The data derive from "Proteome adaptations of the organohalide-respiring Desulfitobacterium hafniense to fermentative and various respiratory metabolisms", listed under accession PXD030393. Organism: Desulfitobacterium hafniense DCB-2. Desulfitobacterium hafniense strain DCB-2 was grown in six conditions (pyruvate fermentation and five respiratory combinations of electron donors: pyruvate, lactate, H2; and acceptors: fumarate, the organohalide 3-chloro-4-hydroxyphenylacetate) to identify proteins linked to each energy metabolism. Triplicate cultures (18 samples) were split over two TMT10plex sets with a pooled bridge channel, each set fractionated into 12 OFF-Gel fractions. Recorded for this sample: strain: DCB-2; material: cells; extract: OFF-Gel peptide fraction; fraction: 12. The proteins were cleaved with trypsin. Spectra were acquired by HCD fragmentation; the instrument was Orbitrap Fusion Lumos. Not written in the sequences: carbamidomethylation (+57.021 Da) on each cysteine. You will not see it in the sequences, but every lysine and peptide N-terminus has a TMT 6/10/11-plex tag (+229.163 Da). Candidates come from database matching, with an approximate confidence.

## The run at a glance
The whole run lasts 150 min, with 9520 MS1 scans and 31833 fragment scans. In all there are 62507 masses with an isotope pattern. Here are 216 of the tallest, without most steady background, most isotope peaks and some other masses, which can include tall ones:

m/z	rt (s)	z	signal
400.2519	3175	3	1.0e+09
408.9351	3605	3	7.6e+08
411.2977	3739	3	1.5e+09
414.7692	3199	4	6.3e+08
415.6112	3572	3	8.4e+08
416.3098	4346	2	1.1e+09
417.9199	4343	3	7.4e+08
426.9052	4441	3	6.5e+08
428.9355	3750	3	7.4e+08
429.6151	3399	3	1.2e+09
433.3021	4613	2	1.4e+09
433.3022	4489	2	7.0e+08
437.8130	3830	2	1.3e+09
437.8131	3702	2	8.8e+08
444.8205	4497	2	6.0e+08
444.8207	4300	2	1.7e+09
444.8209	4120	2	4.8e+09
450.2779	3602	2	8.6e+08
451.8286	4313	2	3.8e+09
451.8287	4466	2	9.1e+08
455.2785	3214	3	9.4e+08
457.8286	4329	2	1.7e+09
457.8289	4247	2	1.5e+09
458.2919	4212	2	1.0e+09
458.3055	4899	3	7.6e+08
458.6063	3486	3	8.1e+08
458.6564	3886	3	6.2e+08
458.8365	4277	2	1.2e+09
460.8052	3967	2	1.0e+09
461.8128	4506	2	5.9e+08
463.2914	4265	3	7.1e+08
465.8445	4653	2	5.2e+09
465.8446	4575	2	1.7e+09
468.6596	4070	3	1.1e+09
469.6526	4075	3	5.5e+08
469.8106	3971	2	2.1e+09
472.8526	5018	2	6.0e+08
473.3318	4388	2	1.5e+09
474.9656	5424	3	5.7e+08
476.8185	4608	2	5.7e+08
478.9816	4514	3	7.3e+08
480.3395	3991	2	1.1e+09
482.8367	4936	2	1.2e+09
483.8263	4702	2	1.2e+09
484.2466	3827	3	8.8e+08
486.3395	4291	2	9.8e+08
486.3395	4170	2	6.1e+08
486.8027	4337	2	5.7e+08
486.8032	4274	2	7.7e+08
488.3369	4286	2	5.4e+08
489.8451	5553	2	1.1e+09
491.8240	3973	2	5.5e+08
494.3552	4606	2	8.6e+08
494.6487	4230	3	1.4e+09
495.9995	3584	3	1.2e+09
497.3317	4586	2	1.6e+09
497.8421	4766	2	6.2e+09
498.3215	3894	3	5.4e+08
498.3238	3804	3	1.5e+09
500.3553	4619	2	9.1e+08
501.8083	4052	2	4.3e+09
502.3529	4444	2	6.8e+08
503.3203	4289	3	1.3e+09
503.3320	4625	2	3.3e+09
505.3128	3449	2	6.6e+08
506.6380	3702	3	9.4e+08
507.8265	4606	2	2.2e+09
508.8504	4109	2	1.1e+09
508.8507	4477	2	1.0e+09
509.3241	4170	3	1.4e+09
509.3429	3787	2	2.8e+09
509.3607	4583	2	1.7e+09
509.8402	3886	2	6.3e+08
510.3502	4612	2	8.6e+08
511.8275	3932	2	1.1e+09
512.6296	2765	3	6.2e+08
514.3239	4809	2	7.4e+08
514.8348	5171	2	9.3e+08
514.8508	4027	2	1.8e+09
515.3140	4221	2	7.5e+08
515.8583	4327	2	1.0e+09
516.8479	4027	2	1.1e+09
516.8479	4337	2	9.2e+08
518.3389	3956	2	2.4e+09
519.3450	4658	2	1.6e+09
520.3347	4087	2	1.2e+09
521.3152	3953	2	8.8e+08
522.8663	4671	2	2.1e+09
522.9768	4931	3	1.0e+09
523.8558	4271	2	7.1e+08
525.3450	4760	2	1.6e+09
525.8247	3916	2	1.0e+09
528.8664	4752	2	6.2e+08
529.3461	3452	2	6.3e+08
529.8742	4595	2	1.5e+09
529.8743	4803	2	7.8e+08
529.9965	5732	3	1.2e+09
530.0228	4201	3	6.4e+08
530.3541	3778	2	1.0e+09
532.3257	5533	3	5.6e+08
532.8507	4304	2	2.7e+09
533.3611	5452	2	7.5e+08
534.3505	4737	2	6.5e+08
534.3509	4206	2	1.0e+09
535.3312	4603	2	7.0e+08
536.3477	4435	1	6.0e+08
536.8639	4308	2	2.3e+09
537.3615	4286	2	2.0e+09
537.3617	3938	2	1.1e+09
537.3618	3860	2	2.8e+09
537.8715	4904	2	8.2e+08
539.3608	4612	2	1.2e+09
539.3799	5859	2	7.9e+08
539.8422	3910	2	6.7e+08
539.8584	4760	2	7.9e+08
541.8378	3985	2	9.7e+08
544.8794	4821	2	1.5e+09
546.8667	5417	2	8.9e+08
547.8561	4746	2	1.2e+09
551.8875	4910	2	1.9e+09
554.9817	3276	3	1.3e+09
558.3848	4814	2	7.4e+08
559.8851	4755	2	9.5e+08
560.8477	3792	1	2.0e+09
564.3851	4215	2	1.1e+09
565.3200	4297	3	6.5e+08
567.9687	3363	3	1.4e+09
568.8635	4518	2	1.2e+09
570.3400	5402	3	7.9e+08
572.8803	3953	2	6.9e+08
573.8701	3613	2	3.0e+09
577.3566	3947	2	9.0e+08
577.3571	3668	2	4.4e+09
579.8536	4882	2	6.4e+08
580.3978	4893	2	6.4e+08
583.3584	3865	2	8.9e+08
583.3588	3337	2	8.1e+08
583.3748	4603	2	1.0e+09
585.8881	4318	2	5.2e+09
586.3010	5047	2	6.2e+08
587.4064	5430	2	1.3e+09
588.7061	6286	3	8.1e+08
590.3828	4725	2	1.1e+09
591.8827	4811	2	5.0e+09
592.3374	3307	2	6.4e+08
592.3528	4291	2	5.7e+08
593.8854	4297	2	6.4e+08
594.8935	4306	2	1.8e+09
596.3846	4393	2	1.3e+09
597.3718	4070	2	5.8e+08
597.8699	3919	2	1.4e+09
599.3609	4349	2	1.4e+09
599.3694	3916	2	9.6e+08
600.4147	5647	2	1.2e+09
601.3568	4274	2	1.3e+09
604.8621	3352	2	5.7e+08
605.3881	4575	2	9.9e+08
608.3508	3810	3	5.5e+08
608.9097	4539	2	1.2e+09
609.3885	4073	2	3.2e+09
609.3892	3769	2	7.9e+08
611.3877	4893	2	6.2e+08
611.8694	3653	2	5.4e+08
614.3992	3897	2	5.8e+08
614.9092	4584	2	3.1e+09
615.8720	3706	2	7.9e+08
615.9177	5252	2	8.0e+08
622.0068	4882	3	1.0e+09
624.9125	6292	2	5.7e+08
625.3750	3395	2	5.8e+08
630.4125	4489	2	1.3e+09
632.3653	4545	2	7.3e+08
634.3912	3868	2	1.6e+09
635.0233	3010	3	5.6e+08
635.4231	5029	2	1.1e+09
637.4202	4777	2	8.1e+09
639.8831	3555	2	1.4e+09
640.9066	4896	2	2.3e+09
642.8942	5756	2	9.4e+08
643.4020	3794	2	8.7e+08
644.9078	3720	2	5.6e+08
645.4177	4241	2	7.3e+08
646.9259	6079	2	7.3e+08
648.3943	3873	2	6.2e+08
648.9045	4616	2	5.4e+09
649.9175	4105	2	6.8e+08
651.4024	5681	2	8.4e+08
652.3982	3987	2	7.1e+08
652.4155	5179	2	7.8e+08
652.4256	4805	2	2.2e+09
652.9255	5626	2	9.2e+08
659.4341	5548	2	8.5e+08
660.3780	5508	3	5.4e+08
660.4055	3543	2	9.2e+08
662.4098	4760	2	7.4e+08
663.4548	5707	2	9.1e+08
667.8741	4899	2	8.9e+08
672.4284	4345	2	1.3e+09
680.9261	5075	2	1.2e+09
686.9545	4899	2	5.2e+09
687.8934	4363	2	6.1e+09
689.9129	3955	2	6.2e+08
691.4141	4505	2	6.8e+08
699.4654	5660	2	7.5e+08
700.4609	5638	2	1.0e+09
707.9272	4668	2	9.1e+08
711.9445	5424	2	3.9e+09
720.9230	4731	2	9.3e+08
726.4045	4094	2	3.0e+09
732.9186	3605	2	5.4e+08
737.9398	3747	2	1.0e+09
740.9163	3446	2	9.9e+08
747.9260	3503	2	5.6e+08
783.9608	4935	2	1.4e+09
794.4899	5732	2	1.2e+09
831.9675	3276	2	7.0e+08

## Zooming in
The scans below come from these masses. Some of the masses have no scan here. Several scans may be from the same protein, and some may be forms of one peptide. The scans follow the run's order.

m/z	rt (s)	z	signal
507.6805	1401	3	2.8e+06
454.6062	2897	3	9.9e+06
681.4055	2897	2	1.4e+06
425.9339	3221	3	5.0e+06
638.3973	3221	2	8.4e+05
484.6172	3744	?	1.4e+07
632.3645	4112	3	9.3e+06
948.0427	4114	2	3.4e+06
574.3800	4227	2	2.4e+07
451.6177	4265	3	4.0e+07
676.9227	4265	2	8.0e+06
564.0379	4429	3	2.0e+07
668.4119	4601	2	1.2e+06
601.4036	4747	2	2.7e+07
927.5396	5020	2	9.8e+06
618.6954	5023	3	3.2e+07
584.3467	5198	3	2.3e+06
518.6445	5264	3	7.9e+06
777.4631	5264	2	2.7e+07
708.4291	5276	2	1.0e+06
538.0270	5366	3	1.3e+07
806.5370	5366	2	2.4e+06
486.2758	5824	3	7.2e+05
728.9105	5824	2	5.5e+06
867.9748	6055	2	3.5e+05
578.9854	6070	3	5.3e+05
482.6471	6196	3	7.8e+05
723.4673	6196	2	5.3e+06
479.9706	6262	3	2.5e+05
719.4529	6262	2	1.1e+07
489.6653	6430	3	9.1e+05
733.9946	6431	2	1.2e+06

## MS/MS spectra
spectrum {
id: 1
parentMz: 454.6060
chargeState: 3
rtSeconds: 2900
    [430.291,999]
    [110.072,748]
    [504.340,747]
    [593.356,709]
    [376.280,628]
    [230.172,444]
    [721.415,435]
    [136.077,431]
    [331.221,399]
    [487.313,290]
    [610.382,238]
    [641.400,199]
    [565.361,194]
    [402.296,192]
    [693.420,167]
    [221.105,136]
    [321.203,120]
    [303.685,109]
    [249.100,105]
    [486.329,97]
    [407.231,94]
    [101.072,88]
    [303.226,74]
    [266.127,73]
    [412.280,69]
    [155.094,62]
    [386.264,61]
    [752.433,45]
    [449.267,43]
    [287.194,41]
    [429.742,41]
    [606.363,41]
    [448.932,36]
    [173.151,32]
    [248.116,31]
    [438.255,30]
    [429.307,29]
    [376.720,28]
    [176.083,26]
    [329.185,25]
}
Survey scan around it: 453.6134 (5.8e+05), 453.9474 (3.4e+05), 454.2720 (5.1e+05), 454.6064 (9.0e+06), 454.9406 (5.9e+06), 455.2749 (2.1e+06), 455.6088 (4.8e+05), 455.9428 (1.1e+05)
Best hit: TVYQHQK
Assignment confidence: 99%
Ions assigned: 376.28 = y1, 504.34 = y2, 641.40 = y3, 321.20 = y3(2+), 331.22 = b1, 430.29 = b2, 593.36 = b3, 721.42 = b4, 429.74 = b5(2+), 486.33 = y2-H2O, 487.31 = y2-NH3, 752.43 = y4-NH3, 376.72 = y4-NH3(2+), 412.28 = b2-H2O, 303.23 = a1, 402.30 = a2, 565.36 = a3, 693.42 = a4, 448.93 = precursor-NH3(3+), 266.13 = int. QH, 101.07 = Imm-Q, 110.07 = Imm-H, 136.08 = Imm-Y, 230.17 = intact tag, 449.27 = precursor-NH3(3+) iso1

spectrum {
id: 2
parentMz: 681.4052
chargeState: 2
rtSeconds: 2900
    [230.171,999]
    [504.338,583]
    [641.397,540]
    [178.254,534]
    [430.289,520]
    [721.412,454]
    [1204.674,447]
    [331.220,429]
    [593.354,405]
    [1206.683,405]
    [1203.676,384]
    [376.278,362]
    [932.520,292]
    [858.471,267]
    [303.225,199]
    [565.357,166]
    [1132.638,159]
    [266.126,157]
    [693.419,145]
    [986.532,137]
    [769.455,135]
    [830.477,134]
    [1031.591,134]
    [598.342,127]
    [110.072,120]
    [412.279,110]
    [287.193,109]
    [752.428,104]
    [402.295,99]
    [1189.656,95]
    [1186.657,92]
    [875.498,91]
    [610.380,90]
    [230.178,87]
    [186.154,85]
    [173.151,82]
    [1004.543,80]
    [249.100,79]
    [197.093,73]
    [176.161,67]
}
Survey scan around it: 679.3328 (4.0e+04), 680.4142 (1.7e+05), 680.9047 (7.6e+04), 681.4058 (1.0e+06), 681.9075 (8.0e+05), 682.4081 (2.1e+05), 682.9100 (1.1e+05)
The same neutral mass as scan 1, at another charge and at about the same time. Recurring here: that scan's b1, b2, b3, b4, y1, y2 and y3.
Best hit: TVYQHQK
Assignment confidence: 99%
Ions assigned: 376.28 = y1, 504.34 = y2, 641.40 = y3, 769.46 = y4, 932.52 = y5, 1031.59 = y6, 331.22 = b1, 430.29 = b2, 593.35 = b3, 721.41 = b4, 858.47 = b5, 986.53 = b6, 752.43 = y4-NH3, 412.28 = b2-H2O, 303.23 = a1, 402.30 = a2, 565.36 = a3, 693.42 = a4, 830.48 = a5, 266.13 = int. QH, 110.07 = Imm-H, 230.17 = intact tag

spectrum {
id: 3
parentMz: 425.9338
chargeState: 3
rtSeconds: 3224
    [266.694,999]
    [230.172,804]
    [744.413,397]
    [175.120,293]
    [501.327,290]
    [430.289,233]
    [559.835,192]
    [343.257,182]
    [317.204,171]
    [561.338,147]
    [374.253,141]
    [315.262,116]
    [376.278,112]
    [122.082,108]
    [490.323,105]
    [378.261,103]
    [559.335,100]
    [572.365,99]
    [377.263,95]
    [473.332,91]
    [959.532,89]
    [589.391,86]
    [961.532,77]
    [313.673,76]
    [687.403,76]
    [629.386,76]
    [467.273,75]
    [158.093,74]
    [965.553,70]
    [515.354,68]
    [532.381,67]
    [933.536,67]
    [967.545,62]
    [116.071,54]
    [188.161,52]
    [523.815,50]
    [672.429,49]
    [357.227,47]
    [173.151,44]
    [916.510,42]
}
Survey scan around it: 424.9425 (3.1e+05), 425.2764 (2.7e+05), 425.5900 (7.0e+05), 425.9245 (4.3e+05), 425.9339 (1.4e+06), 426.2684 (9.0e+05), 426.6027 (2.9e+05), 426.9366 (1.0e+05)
Best hit: LSAAGDKR
Assignment confidence: 99%
Ions assigned: 175.12 = y1, 532.38 = y2, 266.69 = y2(2+), 933.54 = y7, 467.27 = y7(2+), 343.26 = b1, 430.29 = b2, 501.33 = b3, 572.37 = b4, 629.39 = b5, 744.41 = b6, 158.09 = y1-NH3, 515.35 = y2-NH3, 687.40 = y4-NH3, 916.51 = y7-NH3, 315.26 = a1, 473.33 = a3, 230.17 = intact tag

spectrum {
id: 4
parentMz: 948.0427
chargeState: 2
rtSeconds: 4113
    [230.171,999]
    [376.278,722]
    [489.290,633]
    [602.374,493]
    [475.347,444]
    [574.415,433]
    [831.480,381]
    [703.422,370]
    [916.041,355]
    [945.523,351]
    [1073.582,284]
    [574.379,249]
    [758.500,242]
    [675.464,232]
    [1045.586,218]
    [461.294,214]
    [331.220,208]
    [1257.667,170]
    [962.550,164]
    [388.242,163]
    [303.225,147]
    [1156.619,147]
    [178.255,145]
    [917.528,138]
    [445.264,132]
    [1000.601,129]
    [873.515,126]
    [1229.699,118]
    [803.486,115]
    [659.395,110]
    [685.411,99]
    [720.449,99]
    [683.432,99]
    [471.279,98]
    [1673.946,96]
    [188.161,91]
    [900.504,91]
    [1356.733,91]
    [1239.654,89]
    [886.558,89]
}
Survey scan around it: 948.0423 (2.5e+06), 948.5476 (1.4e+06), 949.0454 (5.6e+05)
Best hit: TGTLTQNQM(ox)TVVK
Assignment confidence: 99%
Ions assigned: 376.28 = y1, 475.35 = y2, 574.42 = y3, 675.46 = y4, 331.22 = b1, 388.24 = b2, 489.29 = b3, 602.37 = b4, 703.42 = b5, 831.48 = b6, 945.52 = b7, 1073.58 = b8, 758.50 = y5-CH4SO, 886.56 = y6-CH4SO, 1000.60 = y7-CH4SO, 471.28 = b3-H2O, 685.41 = b5-H2O, 1156.62 = b9-CH4SO, 1257.67 = b10-CH4SO, 1356.73 = b11-CH4SO, 303.23 = a1, 461.29 = a3, 574.38 = a4, 803.49 = a6, 917.53 = a7, 1045.59 = a8, 916.04 = precursor-CH4SO(2+), 230.17 = intact tag

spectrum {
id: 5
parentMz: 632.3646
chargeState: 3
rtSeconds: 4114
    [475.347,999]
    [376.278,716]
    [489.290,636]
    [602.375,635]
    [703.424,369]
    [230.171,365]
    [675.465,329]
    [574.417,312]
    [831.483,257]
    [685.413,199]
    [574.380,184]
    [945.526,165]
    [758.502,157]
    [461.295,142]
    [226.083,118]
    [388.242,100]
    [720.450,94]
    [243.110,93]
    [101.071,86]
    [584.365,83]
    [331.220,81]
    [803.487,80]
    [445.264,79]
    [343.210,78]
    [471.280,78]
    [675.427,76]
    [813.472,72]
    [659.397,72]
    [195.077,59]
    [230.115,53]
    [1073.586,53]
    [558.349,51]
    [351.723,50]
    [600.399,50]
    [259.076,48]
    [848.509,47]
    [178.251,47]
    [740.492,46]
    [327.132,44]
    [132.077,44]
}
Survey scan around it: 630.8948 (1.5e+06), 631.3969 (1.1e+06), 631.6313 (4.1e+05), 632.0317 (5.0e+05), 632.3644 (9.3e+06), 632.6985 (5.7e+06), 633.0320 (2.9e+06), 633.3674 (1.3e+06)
The same neutral mass as scan 4, in a different charge state and at about the same time. Recurring here: scan 4's b5, b6, b7, b8, y1, y2, y3 and y4.
Best hit: TGTLTQNQM(ox)TVVK
Assignment confidence: 99%
Ions assigned: 376.28 = y1, 475.35 = y2, 574.42 = y3, 675.47 = y4, 331.22 = b1, 388.24 = b2, 489.29 = b3, 602.38 = b4, 703.42 = b5, 831.48 = b6, 945.53 = b7, 1073.59 = b8, 758.50 = y5-CH4SO, 471.28 = b3-H2O, 584.37 = b4-H2O, 685.41 = b5-H2O, 813.47 = b6-H2O, 461.30 = a3, 574.38 = a4, 675.43 = a5, 803.49 = a6, 230.12 = int. TQ, 243.11 = int. QN, 101.07 = Imm-Q, 230.17 = intact tag

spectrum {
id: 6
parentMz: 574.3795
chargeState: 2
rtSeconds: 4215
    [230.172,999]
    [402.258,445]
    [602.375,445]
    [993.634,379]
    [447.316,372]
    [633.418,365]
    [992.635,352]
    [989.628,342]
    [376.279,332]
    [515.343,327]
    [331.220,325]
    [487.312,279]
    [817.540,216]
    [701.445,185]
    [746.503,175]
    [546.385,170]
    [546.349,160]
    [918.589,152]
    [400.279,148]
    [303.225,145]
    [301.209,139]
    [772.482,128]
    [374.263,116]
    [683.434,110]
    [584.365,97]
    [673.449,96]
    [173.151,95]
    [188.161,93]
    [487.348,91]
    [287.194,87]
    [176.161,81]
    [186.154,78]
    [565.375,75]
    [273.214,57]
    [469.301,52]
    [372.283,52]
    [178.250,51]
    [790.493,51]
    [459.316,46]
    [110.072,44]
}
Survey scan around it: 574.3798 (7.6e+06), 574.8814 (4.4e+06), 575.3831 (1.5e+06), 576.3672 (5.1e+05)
Best hit: TALSVAK
Assignment confidence: 99%
Ions assigned: 376.28 = y1, 447.32 = y2, 546.39 = y3, 633.42 = y4, 746.50 = y5, 817.54 = y6, 331.22 = b1, 402.26 = b2, 515.34 = b3, 602.38 = b4, 701.45 = b5, 772.48 = b6, 584.37 = b4-H2O, 683.43 = b5-H2O, 303.23 = a1, 374.26 = a2, 487.35 = a3, 673.45 = a5, 565.38 = precursor-H2O(2+), 230.17 = intact tag

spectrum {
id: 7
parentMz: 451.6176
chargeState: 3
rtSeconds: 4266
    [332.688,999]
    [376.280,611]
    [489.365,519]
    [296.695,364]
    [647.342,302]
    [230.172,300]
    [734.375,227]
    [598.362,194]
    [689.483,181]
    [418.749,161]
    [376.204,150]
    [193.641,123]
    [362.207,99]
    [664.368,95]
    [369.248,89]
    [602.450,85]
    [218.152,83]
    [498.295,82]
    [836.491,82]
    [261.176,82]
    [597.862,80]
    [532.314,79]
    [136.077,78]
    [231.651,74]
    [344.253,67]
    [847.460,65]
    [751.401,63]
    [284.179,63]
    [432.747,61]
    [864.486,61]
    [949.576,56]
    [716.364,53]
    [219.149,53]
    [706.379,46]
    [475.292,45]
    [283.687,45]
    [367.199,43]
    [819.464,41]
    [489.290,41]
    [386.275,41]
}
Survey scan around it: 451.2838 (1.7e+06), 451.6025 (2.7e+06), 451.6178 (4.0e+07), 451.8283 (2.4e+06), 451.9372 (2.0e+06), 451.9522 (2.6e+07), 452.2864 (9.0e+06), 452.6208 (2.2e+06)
Best hit: RYDSLLK
Assignment confidence: 99%
Ions assigned: 376.28 = y1, 489.37 = y2, 602.45 = y3, 689.48 = y4, 386.28 = b1, 193.64 = b1(2+), 664.37 = b3, 332.69 = b3(2+), 751.40 = b4, 376.20 = b4(2+), 864.49 = b5, 432.75 = b5(2+), 489.29 = b6(2+), 532.31 = b2-NH3, 647.34 = b3-NH3, 734.38 = b4-NH3, 367.20 = b4-H2O(2+), 847.46 = b5-NH3, 836.49 = a5, 136.08 = Imm-Y, 230.17 = intact tag

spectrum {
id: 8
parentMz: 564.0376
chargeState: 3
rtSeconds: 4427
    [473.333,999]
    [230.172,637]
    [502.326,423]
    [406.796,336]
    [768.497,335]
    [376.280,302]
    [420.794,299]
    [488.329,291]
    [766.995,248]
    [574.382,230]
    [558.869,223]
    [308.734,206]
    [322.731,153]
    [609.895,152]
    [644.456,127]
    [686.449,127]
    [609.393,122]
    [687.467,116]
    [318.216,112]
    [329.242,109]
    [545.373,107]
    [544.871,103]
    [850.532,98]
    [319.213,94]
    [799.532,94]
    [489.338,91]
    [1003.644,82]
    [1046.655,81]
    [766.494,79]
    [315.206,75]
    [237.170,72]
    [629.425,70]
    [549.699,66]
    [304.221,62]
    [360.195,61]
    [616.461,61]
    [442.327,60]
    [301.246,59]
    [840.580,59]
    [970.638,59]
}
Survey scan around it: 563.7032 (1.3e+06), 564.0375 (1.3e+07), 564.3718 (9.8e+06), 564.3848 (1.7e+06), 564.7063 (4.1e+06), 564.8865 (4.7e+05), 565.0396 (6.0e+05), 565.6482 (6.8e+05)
Best hit: GKPVYLTPK
Assignment confidence: 99%
Ions assigned: 376.28 = y1, 473.33 = y2, 237.17 = y2(2+), 574.38 = y3, 687.47 = y4, 850.53 = y5, 1046.66 = y7, 644.46 = b2, 322.73 = b2(2+), 840.58 = b4, 420.79 = b4(2+), 1003.64 = b5, 502.33 = b5(2+), 558.87 = b6(2+), 609.39 = b7(2+), 616.46 = a2, 360.20 = int. PVY, 230.17 = intact tag, 609.90 = b7(2+) iso1

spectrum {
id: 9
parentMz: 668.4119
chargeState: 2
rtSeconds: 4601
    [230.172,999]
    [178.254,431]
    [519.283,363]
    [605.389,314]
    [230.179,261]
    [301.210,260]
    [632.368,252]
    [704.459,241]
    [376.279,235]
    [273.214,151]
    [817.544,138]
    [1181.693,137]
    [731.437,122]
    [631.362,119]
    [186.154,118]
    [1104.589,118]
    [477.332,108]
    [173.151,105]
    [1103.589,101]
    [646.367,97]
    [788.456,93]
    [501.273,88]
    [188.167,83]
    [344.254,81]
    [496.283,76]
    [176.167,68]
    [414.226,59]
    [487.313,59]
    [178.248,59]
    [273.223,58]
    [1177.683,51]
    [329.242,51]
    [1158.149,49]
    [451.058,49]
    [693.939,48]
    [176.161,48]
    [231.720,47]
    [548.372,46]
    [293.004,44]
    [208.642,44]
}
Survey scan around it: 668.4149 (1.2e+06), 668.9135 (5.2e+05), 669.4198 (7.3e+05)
Best hit: AW(diox)LVGATK
Assignment confidence: 90%
Ions assigned: 376.28 = y1, 477.33 = y2, 548.37 = y3, 605.39 = y4, 704.46 = y5, 817.54 = y6, 301.21 = b1, 519.28 = b2, 632.37 = b3, 731.44 = b4, 788.46 = b5, 501.27 = b2-H2O, 273.21 = a1, 230.17 = intact tag

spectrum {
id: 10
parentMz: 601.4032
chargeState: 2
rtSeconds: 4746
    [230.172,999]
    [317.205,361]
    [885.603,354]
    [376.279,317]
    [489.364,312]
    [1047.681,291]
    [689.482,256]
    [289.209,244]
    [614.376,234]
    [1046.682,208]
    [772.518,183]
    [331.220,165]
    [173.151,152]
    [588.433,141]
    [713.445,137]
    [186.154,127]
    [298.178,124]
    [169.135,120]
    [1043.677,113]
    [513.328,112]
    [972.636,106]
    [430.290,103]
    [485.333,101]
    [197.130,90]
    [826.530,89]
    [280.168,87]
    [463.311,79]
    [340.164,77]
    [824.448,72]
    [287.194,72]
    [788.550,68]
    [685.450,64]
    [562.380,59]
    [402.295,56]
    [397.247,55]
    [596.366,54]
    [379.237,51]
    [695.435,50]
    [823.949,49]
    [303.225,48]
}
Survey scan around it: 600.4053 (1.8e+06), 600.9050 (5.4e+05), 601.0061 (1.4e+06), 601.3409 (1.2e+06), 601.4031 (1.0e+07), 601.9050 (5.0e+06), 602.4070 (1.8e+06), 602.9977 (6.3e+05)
Best hit: SPVTVLK
Assignment confidence: 99%
Ions assigned: 376.28 = y1, 489.36 = y2, 588.43 = y3, 689.48 = y4, 788.55 = y5, 885.60 = y6, 317.21 = b1, 513.33 = b3, 614.38 = b4, 713.45 = b5, 826.53 = b6, 596.37 = b4-H2O, 695.44 = b5-H2O, 289.21 = a1, 485.33 = a3, 685.45 = a5, 169.14 = int. PV-CO, 197.13 = int. PV, 280.17 = int. PVT-H2O, 298.18 = int. PVT, 397.25 = int. PVTV, 230.17 = intact tag

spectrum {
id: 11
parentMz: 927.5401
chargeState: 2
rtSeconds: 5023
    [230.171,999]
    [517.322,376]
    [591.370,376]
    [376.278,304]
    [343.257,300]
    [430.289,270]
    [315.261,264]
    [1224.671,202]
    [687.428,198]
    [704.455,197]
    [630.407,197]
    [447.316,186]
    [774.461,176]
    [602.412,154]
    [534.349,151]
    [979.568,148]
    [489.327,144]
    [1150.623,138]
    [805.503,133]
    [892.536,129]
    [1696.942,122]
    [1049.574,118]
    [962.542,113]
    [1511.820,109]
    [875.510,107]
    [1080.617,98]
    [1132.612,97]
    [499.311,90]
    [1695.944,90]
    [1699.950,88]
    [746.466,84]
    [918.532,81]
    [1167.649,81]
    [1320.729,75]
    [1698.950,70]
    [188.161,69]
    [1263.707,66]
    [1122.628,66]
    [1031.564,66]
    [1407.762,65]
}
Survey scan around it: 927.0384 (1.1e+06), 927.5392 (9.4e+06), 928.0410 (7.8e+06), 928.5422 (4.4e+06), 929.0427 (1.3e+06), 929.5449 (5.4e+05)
Best hit: LSSLGSTSSTLGSAK
Assignment confidence: 99%
Ions assigned: 376.28 = y1, 447.32 = y2, 534.35 = y3, 591.37 = y4, 704.46 = y5, 805.50 = y6, 892.54 = y7, 979.57 = y8, 1080.62 = y9, 1167.65 = y10, 1224.67 = y11, 1511.82 = y14, 343.26 = b1, 430.29 = b2, 517.32 = b3, 630.41 = b4, 687.43 = b5, 774.46 = b6, 875.51 = b7, 962.54 = b8, 1049.57 = b9, 1150.62 = b10, 1263.71 = b11, 1320.73 = b12, 1407.76 = b13, 499.31 = b3-H2O, 1031.56 = b9-H2O, 1132.61 = b10-H2O, 315.26 = a1, 489.33 = a3, 602.41 = a4, 746.47 = a6, 1122.63 = a10, 918.53 = precursor-H2O(2+), 230.17 = intact tag

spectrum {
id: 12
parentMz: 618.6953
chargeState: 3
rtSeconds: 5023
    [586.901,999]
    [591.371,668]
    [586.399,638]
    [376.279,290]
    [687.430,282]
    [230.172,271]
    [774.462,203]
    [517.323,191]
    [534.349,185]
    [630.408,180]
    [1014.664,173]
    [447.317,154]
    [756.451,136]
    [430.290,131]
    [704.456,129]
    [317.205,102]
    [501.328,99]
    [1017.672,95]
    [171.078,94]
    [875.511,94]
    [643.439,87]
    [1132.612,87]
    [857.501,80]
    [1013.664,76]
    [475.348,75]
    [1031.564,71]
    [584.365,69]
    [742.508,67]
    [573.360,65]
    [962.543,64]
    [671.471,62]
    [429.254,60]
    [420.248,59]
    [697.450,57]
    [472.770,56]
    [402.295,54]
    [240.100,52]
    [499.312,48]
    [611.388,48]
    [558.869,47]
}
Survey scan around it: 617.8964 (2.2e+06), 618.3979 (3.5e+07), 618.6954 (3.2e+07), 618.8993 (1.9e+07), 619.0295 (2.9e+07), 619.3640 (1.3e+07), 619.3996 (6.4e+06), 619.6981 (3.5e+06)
The same neutral mass as scan 11, in a different charge state and at about the same time. The peaks in common include scan 11's b6, b7, b8, y1, y2, y3, y4 and y5.
Best hit: LSSLGSTSSTLGSAK
Assignment confidence: 99%
Ions assigned: 376.28 = y1, 447.32 = y2, 534.35 = y3, 591.37 = y4, 704.46 = y5, 430.29 = b2, 517.32 = b3, 630.41 = b4, 687.43 = b5, 774.46 = b6, 875.51 = b7, 962.54 = b8, 573.36 = y4-H2O, 499.31 = b3-H2O, 756.45 = b6-H2O, 857.50 = b7-H2O, 1031.56 = b9-H2O, 1132.61 = b10-H2O, 402.30 = a2, 230.17 = intact tag

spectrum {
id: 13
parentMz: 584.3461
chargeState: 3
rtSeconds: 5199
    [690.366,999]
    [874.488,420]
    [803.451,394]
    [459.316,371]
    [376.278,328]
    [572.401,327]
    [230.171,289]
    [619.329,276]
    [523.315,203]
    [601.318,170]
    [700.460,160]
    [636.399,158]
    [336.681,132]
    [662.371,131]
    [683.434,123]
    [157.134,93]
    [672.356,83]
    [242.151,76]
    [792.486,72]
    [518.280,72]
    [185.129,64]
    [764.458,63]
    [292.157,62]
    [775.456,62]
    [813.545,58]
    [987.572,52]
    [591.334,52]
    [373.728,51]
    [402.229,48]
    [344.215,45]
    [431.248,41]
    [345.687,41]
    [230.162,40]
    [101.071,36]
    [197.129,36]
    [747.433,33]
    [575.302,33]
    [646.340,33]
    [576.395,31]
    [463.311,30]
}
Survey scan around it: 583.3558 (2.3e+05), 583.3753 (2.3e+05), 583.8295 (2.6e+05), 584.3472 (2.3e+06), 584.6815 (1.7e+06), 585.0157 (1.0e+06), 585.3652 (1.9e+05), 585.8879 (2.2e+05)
Best hit: NSSTAIALQLM(ox)K
Assignment confidence: 99%
Ions assigned: 376.28 = y1, 523.32 = y2, 636.40 = y3, 764.46 = y4, 344.22 = b1, 431.25 = b2, 518.28 = b3, 619.33 = b4, 690.37 = b5, 803.45 = b6, 874.49 = b7, 987.57 = b8, 459.32 = y2-CH4SO, 572.40 = y3-CH4SO, 700.46 = y4-CH4SO, 747.43 = y4-NH3, 813.55 = y5-CH4SO, 601.32 = b4-H2O, 672.36 = b5-H2O, 591.33 = a4, 662.37 = a5, 775.46 = a6, 157.13 = int. AI-CO, 185.13 = int. AI, 242.15 = int. LQ, 101.07 = Imm-Q, 230.17 = intact tag

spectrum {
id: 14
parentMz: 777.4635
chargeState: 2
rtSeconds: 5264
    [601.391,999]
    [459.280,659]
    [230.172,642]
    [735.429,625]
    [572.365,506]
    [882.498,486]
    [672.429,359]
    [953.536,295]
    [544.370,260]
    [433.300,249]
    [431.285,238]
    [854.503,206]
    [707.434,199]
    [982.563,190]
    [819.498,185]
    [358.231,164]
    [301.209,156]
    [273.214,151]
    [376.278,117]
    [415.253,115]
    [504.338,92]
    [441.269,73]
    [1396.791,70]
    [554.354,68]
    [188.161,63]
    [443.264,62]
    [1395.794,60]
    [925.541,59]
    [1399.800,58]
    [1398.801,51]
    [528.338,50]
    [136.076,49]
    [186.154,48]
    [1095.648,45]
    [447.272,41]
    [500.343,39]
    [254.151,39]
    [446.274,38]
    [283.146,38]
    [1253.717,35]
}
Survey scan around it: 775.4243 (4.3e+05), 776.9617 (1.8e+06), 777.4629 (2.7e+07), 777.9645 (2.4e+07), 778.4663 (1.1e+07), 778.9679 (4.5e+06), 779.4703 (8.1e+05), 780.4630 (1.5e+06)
Best hit: AGTIYFAPAGK
Assignment confidence: 99%
Ions assigned: 376.28 = y1, 433.30 = y2, 504.34 = y3, 601.39 = y4, 672.43 = y5, 819.50 = y6, 982.56 = y7, 1095.65 = y8, 1253.72 = y10, 301.21 = b1, 358.23 = b2, 459.28 = b3, 572.37 = b4, 735.43 = b5, 882.50 = b6, 953.54 = b7, 441.27 = b3-H2O, 554.35 = b4-H2O, 273.21 = a1, 431.29 = a3, 544.37 = a4, 707.43 = a5, 854.50 = a6, 925.54 = a7, 136.08 = Imm-Y, 230.17 = intact tag

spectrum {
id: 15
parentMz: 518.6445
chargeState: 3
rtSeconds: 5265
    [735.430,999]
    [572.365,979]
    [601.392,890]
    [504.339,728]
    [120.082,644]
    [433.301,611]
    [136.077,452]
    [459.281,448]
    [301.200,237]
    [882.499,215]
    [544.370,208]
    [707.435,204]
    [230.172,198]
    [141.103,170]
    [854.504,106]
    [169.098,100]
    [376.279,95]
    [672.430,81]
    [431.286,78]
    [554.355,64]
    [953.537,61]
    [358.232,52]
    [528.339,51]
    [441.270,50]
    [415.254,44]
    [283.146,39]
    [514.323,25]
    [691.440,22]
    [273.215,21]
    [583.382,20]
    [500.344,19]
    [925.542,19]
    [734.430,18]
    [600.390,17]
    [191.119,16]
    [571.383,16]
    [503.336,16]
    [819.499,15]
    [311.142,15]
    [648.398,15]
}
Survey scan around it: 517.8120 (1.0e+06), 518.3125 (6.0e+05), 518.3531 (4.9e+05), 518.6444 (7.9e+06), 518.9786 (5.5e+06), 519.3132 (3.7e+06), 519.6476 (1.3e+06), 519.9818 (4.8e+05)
Same neutral mass as scan 14, at another charge and at about the same time. The peaks in common include scan 14's b6, b7, y1, y2, y3, y4, y5 and y6.
Best hit: AGTIYFAPAGK
Assignment confidence: 99%
Ions assigned: 376.28 = y1, 433.30 = y2, 504.34 = y3, 601.39 = y4, 301.20 = y4(2+), 672.43 = y5, 819.50 = y6, 358.23 = b2, 459.28 = b3, 572.37 = b4, 735.43 = b5, 882.50 = b6, 953.54 = b7, 583.38 = y4-H2O, 441.27 = b3-H2O, 554.36 = b4-H2O, 273.22 = a1, 431.29 = a3, 544.37 = a4, 707.44 = a5, 854.50 = a6, 925.54 = a7, 141.10 = int. AP-CO, 169.10 = int. AP, 283.15 = int. YF-CO, 311.14 = int. YF, 120.08 = Imm-F, 136.08 = Imm-Y, 230.17 = intact tag

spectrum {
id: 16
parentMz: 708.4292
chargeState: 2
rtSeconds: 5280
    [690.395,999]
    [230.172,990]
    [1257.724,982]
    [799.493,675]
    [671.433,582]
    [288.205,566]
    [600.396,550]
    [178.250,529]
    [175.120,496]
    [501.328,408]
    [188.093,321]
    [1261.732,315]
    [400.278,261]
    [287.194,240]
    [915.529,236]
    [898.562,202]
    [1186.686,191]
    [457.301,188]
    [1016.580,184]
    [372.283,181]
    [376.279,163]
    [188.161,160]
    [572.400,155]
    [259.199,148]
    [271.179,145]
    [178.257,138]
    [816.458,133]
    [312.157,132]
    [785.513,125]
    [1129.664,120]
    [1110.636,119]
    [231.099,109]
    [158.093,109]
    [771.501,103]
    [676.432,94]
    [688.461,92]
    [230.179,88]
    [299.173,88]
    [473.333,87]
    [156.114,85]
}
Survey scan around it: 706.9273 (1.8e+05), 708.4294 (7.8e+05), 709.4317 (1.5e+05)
Best hit: GLTVAQVTQ(deam)LR
Assignment confidence: 98%
Ions assigned: 175.12 = y1, 288.21 = y2, 816.46 = y7, 915.53 = y8, 1016.58 = y9, 1129.66 = y10, 287.19 = b1, 400.28 = b2, 501.33 = b3, 600.40 = b4, 671.43 = b5, 799.49 = b6, 898.56 = b7, 158.09 = y1-NH3, 271.18 = y2-NH3, 1110.64 = b9-H2O, 259.20 = a1, 372.28 = a2, 473.33 = a3, 572.40 = a4, 771.50 = a6, 231.10 = int. TQ(deam), 299.17 = int. VAQ, 230.17 = intact tag

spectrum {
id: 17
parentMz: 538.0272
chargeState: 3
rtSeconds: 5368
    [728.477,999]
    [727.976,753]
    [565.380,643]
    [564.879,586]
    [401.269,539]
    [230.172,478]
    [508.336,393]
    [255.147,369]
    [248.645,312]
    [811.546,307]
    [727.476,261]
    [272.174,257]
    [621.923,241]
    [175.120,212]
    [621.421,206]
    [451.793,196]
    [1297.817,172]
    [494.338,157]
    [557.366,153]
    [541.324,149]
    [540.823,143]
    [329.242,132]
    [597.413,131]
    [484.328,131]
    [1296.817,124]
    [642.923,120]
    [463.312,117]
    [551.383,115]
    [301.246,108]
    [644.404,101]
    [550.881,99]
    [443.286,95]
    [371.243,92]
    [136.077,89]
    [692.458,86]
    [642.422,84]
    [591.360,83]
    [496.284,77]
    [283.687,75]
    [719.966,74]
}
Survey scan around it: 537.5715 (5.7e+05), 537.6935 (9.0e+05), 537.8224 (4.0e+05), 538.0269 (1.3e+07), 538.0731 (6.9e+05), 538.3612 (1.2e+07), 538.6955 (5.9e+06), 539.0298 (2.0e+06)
Best hit: VKDTLLIVPR
Assignment confidence: 99%
Ions assigned: 175.12 = y1, 272.17 = y2, 371.24 = y3, 484.33 = y4, 597.41 = y5, 811.55 = y7, 642.42 = y9(2+), 329.24 = b1, 401.27 = b3(2+), 451.79 = b4(2+), 508.34 = b5(2+), 564.88 = b6(2+), 621.42 = b7(2+), 255.15 = y2-NH3, 301.25 = a1, 230.17 = intact tag, 565.38 = b6(2+) iso1, 621.92 = b7(2+) iso1, 642.92 = y9(2+) iso1

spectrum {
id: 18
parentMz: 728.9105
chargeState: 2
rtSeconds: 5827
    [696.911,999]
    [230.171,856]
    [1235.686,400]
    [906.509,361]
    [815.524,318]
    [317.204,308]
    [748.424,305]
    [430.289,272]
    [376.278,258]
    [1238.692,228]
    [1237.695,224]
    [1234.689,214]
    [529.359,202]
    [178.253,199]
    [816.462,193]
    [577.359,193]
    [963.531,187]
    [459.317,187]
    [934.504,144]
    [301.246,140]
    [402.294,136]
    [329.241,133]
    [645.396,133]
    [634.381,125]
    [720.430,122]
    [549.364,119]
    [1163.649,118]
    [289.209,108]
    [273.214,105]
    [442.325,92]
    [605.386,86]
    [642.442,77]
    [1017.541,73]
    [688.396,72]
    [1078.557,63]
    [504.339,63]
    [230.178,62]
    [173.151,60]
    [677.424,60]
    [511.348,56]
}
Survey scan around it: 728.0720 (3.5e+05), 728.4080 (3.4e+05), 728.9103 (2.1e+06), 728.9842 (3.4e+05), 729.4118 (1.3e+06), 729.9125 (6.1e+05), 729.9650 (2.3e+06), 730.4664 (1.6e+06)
Best hit: SLFGNWM(ox)K
Assignment confidence: 99%
Ions assigned: 376.28 = y1, 317.20 = b1, 430.29 = b2, 577.36 = b3, 634.38 = b4, 748.42 = b5, 934.50 = b6, 459.32 = y2-CH4SO, 645.40 = y3-CH4SO, 816.46 = y5-CH4SO, 963.53 = y6-CH4SO, 1017.54 = b7-CH4SO, 289.21 = a1, 402.29 = a2, 549.36 = a3, 720.43 = a5, 906.51 = a6, 696.91 = precursor-CH4SO(2+), 230.17 = intact tag

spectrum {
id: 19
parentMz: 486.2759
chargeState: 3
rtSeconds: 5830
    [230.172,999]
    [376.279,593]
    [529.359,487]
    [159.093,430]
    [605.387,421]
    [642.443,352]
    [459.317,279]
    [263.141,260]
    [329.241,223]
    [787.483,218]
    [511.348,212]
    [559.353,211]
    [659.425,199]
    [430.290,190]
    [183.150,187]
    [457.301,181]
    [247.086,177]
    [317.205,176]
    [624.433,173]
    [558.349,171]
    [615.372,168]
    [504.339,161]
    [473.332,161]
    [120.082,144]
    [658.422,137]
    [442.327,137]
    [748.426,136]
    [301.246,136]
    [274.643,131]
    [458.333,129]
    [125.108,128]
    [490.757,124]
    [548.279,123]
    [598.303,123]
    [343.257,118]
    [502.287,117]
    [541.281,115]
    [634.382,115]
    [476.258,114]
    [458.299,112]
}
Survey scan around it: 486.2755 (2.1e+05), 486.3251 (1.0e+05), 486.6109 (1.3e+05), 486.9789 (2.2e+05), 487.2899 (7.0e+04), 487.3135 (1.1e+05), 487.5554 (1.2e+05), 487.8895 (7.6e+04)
Same neutral mass as scan 18, at another charge and at about the same time. The peaks in common include that scan's b1, b2, b4, b5 and y1.
Best hit: SLFGNWM(ox)K
Assignment confidence: 99%
Ions assigned: 376.28 = y1, 317.21 = b1, 430.29 = b2, 634.38 = b4, 748.43 = b5, 459.32 = y2-CH4SO, 559.35 = b3-H2O, 120.08 = Imm-F, 159.09 = Imm-W, 230.17 = intact tag

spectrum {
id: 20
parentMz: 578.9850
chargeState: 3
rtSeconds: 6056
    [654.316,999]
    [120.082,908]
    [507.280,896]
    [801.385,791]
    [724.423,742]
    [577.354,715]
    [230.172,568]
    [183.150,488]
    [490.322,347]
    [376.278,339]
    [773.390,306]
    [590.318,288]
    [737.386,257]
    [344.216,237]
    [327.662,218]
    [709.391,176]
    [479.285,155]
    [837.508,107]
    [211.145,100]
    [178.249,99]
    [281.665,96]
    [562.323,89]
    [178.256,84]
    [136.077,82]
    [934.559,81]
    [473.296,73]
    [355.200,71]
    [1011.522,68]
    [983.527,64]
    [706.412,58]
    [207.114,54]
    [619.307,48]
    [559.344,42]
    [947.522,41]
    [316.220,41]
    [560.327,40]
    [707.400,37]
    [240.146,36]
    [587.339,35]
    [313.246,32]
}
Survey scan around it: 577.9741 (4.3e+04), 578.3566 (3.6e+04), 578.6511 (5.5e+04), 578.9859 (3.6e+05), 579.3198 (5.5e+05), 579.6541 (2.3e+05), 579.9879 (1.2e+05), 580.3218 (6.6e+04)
Best hit: NYM(ox)FPIFSNK
Assignment confidence: 99%
Ions assigned: 376.28 = y1, 490.32 = y2, 577.35 = y3, 724.42 = y4, 837.51 = y5, 934.56 = y6, 344.22 = b1, 507.28 = b2, 654.32 = b3, 801.39 = b4, 1011.52 = b6, 473.30 = y2-NH3, 559.34 = y3-H2O, 560.33 = y3-NH3, 706.41 = y4-H2O, 707.40 = y4-NH3, 590.32 = b3-CH4SO, 737.39 = b4-CH4SO, 947.52 = b6-CH4SO, 316.22 = a1, 479.29 = a2, 773.39 = a4, 983.53 = a6, 183.15 = int. PI-CO, 211.15 = int. PI, 120.08 = Imm-F, 136.08 = Imm-Y, 230.17 = intact tag

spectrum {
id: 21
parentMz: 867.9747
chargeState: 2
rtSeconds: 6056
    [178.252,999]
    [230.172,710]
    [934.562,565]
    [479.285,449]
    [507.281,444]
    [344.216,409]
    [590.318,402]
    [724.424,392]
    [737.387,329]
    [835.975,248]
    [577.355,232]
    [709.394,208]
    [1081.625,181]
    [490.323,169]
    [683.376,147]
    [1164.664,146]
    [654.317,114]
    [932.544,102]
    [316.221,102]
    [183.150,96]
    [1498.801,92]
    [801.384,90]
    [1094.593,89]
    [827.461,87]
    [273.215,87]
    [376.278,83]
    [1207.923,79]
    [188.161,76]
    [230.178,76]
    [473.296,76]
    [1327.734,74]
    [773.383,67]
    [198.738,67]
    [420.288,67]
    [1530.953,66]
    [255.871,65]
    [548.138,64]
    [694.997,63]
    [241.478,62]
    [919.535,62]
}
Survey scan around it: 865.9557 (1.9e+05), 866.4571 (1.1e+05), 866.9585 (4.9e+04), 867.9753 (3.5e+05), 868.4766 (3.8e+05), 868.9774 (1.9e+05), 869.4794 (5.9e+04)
The same neutral mass as scan 20, at another charge and at about the same time. Shared peaks include scan 20's b2, b3, b4, y1, y2, y3, y4 and y6.
Best hit: NYM(ox)FPIFSNK
Assignment confidence: 99%
Ions assigned: 376.28 = y1, 490.32 = y2, 577.36 = y3, 724.42 = y4, 934.56 = y6, 1081.63 = y7, 344.22 = b1, 507.28 = b2, 654.32 = b3, 801.38 = b4, 473.30 = y2-NH3, 1164.66 = y8-CH4SO, 1327.73 = y9-CH4SO, 590.32 = b3-CH4SO, 737.39 = b4-CH4SO, 1094.59 = b7-CH4SO, 316.22 = a1, 479.29 = a2, 835.98 = precursor-CH4SO(2+), 230.17 = intact tag

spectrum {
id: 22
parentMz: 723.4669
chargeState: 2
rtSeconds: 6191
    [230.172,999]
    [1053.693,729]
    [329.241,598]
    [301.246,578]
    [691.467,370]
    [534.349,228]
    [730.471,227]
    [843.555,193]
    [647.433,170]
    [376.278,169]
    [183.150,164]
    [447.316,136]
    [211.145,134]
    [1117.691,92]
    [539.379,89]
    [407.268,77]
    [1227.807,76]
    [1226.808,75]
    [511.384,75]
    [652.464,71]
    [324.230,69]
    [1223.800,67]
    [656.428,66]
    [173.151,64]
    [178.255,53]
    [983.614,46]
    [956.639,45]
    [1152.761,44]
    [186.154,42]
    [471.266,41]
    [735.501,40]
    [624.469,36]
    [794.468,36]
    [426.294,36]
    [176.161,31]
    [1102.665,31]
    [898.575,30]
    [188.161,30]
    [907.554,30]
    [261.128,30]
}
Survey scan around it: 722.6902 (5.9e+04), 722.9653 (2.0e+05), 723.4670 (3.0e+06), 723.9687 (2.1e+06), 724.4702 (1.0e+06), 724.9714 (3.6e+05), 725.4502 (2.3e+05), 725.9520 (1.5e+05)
Best hit: VPILM(ox)LSAK
Assignment confidence: 80%
Alternative assignments: VPIIM(ox)LSAK, probability 20%
The I/L forms fit the peaks equally well.
Ions assigned, taking the likeliest candidate: 376.28 = y1, 447.32 = y2, 534.35 = y3, 647.43 = y4, 794.47 = y5, 907.55 = y6, 1117.69 = y8, 329.24 = b1, 426.29 = b2, 539.38 = b3, 652.46 = b4, 730.47 = y5-CH4SO, 843.56 = y6-CH4SO, 956.64 = y7-CH4SO, 1053.69 = y8-CH4SO, 735.50 = b5-CH4SO, 301.25 = a1, 511.38 = a3, 624.47 = a4, 691.47 = precursor-CH4SO(2+), 324.23 = int. PIL, 471.27 = int. PILM(ox), 230.17 = intact tag

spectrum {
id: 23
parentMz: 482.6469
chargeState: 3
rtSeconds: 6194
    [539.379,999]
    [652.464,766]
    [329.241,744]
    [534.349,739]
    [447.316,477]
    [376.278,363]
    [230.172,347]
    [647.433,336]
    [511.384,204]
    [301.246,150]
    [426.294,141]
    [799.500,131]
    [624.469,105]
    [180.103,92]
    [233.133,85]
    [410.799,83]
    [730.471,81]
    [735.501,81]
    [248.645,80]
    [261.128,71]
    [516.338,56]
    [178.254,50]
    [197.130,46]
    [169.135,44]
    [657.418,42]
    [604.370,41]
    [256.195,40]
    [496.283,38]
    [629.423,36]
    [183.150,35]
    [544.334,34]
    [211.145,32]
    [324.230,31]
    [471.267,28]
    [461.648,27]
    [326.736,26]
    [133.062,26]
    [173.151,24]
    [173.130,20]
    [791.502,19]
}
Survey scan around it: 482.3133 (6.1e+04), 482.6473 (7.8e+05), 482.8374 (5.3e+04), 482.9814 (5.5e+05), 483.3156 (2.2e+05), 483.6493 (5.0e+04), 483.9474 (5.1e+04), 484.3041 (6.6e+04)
Best hit: VPILM(ox)LSAK
Assignment confidence: 80%
Alternative assignments: VPIIM(ox)LSAK, probability 20%
The I/L forms fit the peaks equally well.
Ions assigned, taking the likeliest candidate: 376.28 = y1, 447.32 = y2, 534.35 = y3, 647.43 = y4, 329.24 = b1, 426.29 = b2, 539.38 = b3, 652.46 = b4, 799.50 = b5, 516.34 = y3-H2O, 629.42 = y4-H2O, 730.47 = y5-CH4SO, 735.50 = b5-CH4SO, 301.25 = a1, 511.38 = a3, 624.47 = a4, 183.15 = int. PI-CO, 211.15 = int. PI, 233.13 = int. LM(ox)-CO, 261.13 = int. LM(ox), 324.23 = int. PIL, 471.27 = int. PILM(ox), 230.17 = intact tag

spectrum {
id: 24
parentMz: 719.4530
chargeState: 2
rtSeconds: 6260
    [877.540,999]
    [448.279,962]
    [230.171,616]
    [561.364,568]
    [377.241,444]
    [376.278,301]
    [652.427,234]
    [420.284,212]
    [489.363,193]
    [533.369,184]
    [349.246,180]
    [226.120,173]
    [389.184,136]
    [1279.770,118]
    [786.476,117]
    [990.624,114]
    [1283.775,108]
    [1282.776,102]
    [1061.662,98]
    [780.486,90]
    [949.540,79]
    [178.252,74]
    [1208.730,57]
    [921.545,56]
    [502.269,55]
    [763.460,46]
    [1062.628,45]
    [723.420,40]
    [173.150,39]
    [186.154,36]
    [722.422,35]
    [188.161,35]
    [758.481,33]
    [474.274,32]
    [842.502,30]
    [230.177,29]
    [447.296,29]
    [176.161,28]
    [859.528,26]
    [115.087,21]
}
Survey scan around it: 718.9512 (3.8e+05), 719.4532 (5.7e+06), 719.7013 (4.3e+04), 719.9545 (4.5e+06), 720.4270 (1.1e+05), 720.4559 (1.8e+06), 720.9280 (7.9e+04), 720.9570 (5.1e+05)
Best hit: FALPQYLK
Assignment confidence: 99%
Ions assigned: 376.28 = y1, 489.36 = y2, 652.43 = y3, 780.49 = y4, 877.54 = y5, 990.62 = y6, 1061.66 = y7, 377.24 = b1, 448.28 = b2, 561.36 = b3, 786.48 = b5, 949.54 = b6, 1062.63 = b7, 763.46 = y4-NH3, 349.25 = a1, 420.28 = a2, 533.37 = a3, 758.48 = a5, 921.55 = a6, 226.12 = int. PQ, 389.18 = int. PQY, 502.27 = int. LPQY, 230.17 = intact tag

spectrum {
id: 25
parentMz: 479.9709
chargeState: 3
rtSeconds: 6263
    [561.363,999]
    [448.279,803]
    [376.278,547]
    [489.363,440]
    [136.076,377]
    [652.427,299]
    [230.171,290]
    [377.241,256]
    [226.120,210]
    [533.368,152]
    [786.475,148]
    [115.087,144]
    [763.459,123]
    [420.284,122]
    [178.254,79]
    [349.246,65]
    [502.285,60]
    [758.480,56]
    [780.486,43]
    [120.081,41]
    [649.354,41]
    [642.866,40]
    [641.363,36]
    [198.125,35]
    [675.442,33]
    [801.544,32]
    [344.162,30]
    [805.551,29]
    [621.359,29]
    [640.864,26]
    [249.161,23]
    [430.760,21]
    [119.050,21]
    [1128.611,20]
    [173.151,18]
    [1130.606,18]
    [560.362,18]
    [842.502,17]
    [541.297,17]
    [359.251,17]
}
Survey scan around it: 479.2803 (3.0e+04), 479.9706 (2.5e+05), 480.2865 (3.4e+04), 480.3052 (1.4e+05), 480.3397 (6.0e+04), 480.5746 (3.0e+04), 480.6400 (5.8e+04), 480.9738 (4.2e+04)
Same neutral mass as scan 24, at another charge and at about the same time. Shared peaks include scan 24's b1, b2, b3, b5, y1, y2, y3 and y4.
Best hit: FALPQYLK
Assignment confidence: 99%
Ions assigned: 376.28 = y1, 489.36 = y2, 652.43 = y3, 780.49 = y4, 377.24 = b1, 448.28 = b2, 561.36 = b3, 786.48 = b5, 359.25 = y1-NH3, 763.46 = y4-NH3, 430.76 = y5-NH3(2+), 349.25 = a1, 420.28 = a2, 533.37 = a3, 758.48 = a5, 198.13 = int. PQ-CO, 226.12 = int. PQ, 120.08 = Imm-F, 136.08 = Imm-Y, 230.17 = intact tag

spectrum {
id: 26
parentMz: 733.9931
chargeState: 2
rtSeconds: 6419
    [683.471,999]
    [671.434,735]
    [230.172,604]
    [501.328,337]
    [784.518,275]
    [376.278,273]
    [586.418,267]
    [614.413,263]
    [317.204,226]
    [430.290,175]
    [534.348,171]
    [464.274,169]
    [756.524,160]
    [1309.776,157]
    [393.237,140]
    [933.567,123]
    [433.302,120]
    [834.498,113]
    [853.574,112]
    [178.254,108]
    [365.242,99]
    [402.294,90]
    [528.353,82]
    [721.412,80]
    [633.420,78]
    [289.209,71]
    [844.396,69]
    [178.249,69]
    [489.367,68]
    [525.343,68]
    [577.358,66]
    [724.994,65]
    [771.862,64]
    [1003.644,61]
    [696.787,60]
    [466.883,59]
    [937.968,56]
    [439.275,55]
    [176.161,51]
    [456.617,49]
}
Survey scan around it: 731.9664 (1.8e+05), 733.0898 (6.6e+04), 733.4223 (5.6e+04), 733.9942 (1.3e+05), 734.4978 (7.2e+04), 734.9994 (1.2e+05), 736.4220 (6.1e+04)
Best hit: SIALGIPPLK
Assignment confidence: 85%
Alternative assignments: SIALGLPPLK, probability 10%
The I/L forms fit the peaks equally well.
Ions assigned, taking the likeliest candidate: 376.28 = y1, 489.37 = y2, 586.42 = y3, 683.47 = y4, 853.57 = y6, 317.20 = b1, 430.29 = b2, 501.33 = b3, 614.41 = b4, 671.43 = b5, 784.52 = b6, 289.21 = a1, 402.29 = a2, 756.52 = a6, 724.99 = precursor-H2O(2+), 230.17 = intact tag

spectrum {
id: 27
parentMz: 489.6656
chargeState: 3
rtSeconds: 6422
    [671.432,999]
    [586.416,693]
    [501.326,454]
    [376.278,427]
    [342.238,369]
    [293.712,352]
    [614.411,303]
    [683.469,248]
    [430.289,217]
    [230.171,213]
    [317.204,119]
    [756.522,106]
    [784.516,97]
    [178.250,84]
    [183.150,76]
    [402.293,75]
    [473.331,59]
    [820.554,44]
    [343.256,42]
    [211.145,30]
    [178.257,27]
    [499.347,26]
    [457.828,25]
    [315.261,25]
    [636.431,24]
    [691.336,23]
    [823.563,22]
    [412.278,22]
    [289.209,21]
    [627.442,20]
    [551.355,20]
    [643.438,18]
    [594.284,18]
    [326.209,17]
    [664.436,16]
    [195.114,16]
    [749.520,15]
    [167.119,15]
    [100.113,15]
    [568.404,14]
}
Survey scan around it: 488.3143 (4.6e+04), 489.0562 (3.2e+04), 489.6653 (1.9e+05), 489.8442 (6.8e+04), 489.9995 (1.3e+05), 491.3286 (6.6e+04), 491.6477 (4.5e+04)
Same neutral mass as scan 26, in a different charge state and at about the same time. Recurring here: scan 26's b2, b3, b4, b5, b6, y1, y3 and y4.
Best hit: SIALGIPPLK
Assignment confidence: 85%
Alternative assignments: SIALGLPPLK, probability 10%
The I/L forms fit the peaks equally well.
Ions assigned, taking the likeliest candidate: 376.28 = y1, 586.42 = y3, 293.71 = y3(2+), 683.47 = y4, 342.24 = y4(2+), 317.20 = b1, 430.29 = b2, 501.33 = b3, 614.41 = b4, 671.43 = b5, 784.52 = b6, 568.40 = y3-H2O, 412.28 = b2-H2O, 289.21 = a1, 402.29 = a2, 473.33 = a3, 643.44 = a5, 756.52 = a6, 167.12 = int. PP-CO, 183.15 = int. IP-CO, 195.11 = int. PP, 211.15 = int. IP, 230.17 = intact tag

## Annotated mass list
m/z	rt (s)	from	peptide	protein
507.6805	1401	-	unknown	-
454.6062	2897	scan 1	TVYQHQK	CSN1S2 of Bos taurus, a contaminant
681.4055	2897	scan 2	TVYQHQK	CSN1S2 of Bos taurus, a contaminant
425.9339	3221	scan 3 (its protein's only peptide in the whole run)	LSAAGDKR	Uncharacterized protein (B8FUY2) (rests on one peptide)
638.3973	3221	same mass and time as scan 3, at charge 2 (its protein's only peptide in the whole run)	LSAAGDKR	Uncharacterized protein (B8FUY2) (rests on one peptide)
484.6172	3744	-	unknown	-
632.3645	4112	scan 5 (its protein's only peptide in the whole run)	TGTLTQNQM(ox)TVVK	P-type Ca(2+) transporter (B8FTH5) (rests on one peptide)
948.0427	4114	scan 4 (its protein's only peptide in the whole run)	TGTLTQNQM(ox)TVVK	P-type Ca(2+) transporter (B8FTH5) (rests on one peptide)
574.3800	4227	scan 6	TALSVAK	Transcriptional regulator, PucR family (B8FQF7)
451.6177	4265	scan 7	RYDSLLK	Phospho-2-dehydro-3-deoxyheptonate aldolase (B8FUD1)
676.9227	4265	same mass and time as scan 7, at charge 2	RYDSLLK	Phospho-2-dehydro-3-deoxyheptonate aldolase (B8FUD1)
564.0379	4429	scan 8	GKPVYLTPK	Stage 0 sporulation protein A homolog (B8G223)
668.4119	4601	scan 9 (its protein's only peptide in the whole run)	AW(diox)LVGATK	Pyridoxamine 5'-phosphate oxidase-related FMN-binding (B8FXX7) (rests on one peptide)
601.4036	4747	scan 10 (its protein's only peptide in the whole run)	SPVTVLK	Uncharacterized protein (B8FX39) (rests on one peptide)
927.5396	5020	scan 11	LSSLGSTSSTLGSAK	a variant or close relative of cheB
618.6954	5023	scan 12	LSSLGSTSSTLGSAK	a variant or close relative of cheB
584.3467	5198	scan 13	NSSTAIALQLM(ox)K	Transcriptional regulator, PucR family (B8FQF7)
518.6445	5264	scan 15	AGTIYFAPAGK	cheB
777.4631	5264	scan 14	AGTIYFAPAGK	cheB
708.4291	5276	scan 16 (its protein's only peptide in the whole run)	GLTVAQVTQ(deam)LR	rplJ (rests on one peptide)
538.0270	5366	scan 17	VKDTLLIVPR	Phospho-2-dehydro-3-deoxyheptonate aldolase (B8FUD1)
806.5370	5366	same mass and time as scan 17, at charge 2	VKDTLLIVPR	Phospho-2-dehydro-3-deoxyheptonate aldolase (B8FUD1)
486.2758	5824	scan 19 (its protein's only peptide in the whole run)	SLFGNWM(ox)K	Nitrilase/cyanide hydratase and apolipoprotein N-acyltransferase (B8G0V2) (rests on one peptide)
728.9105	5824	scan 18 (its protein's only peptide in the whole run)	SLFGNWM(ox)K	Nitrilase/cyanide hydratase and apolipoprotein N-acyltransferase (B8G0V2) (rests on one peptide)
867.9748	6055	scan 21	NYM(ox)FPIFSNK	Transcriptional regulator, PucR family (B8FQF7)
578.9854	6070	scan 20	NYM(ox)FPIFSNK	Transcriptional regulator, PucR family (B8FQF7)
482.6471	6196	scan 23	VPILM(ox)LSAK (I or L uncertain)	Stage 0 sporulation protein A homolog (B8G223)
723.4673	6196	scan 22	VPILM(ox)LSAK (I or L uncertain)	Stage 0 sporulation protein A homolog (B8G223)
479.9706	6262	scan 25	FALPQYLK	CSN1S2 of Bos taurus, a contaminant
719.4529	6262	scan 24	FALPQYLK	CSN1S2 of Bos taurus, a contaminant
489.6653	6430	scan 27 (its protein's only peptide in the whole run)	SIALGIPPLK	ade (rests on one peptide)
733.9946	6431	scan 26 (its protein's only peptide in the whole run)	SIALGIPPLK	ade (rests on one peptide)

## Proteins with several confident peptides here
- Scans 1, 2, 24 and 25: 2 peptides of Alpha-S2-casein (CSN1S2, P02663, Bos taurus), a common contaminant. These scans cover residues 189-203 of its 222 residues.
- Scans 6, 13, 20 and 21: 3 peptides of Transcriptional regulator, PucR family (Dhaf_1801, B8FQF7). These scans cover residues 240-249, 274-285 and 438-444 of its 562 residues.
- Scans 7 and 17: 2 peptides of Phospho-2-dehydro-3-deoxyheptonate aldolase (Dhaf_2517, B8FUD1). These scans cover residues 76-85 and 287-293 of its 342 residues.
- Scans 8, 22 and 23: 2 peptides of Stage 0 sporulation protein A homolog (Dhaf_1285, B8G223). These scans cover residues 76-84 and 156-164 of its 234 residues.
- Scans 11, 12, 14 and 15: 2 peptides of Protein-glutamate methylesterase/protein-glutamine glutaminase (cheB, Q24T61) or of its close relatives.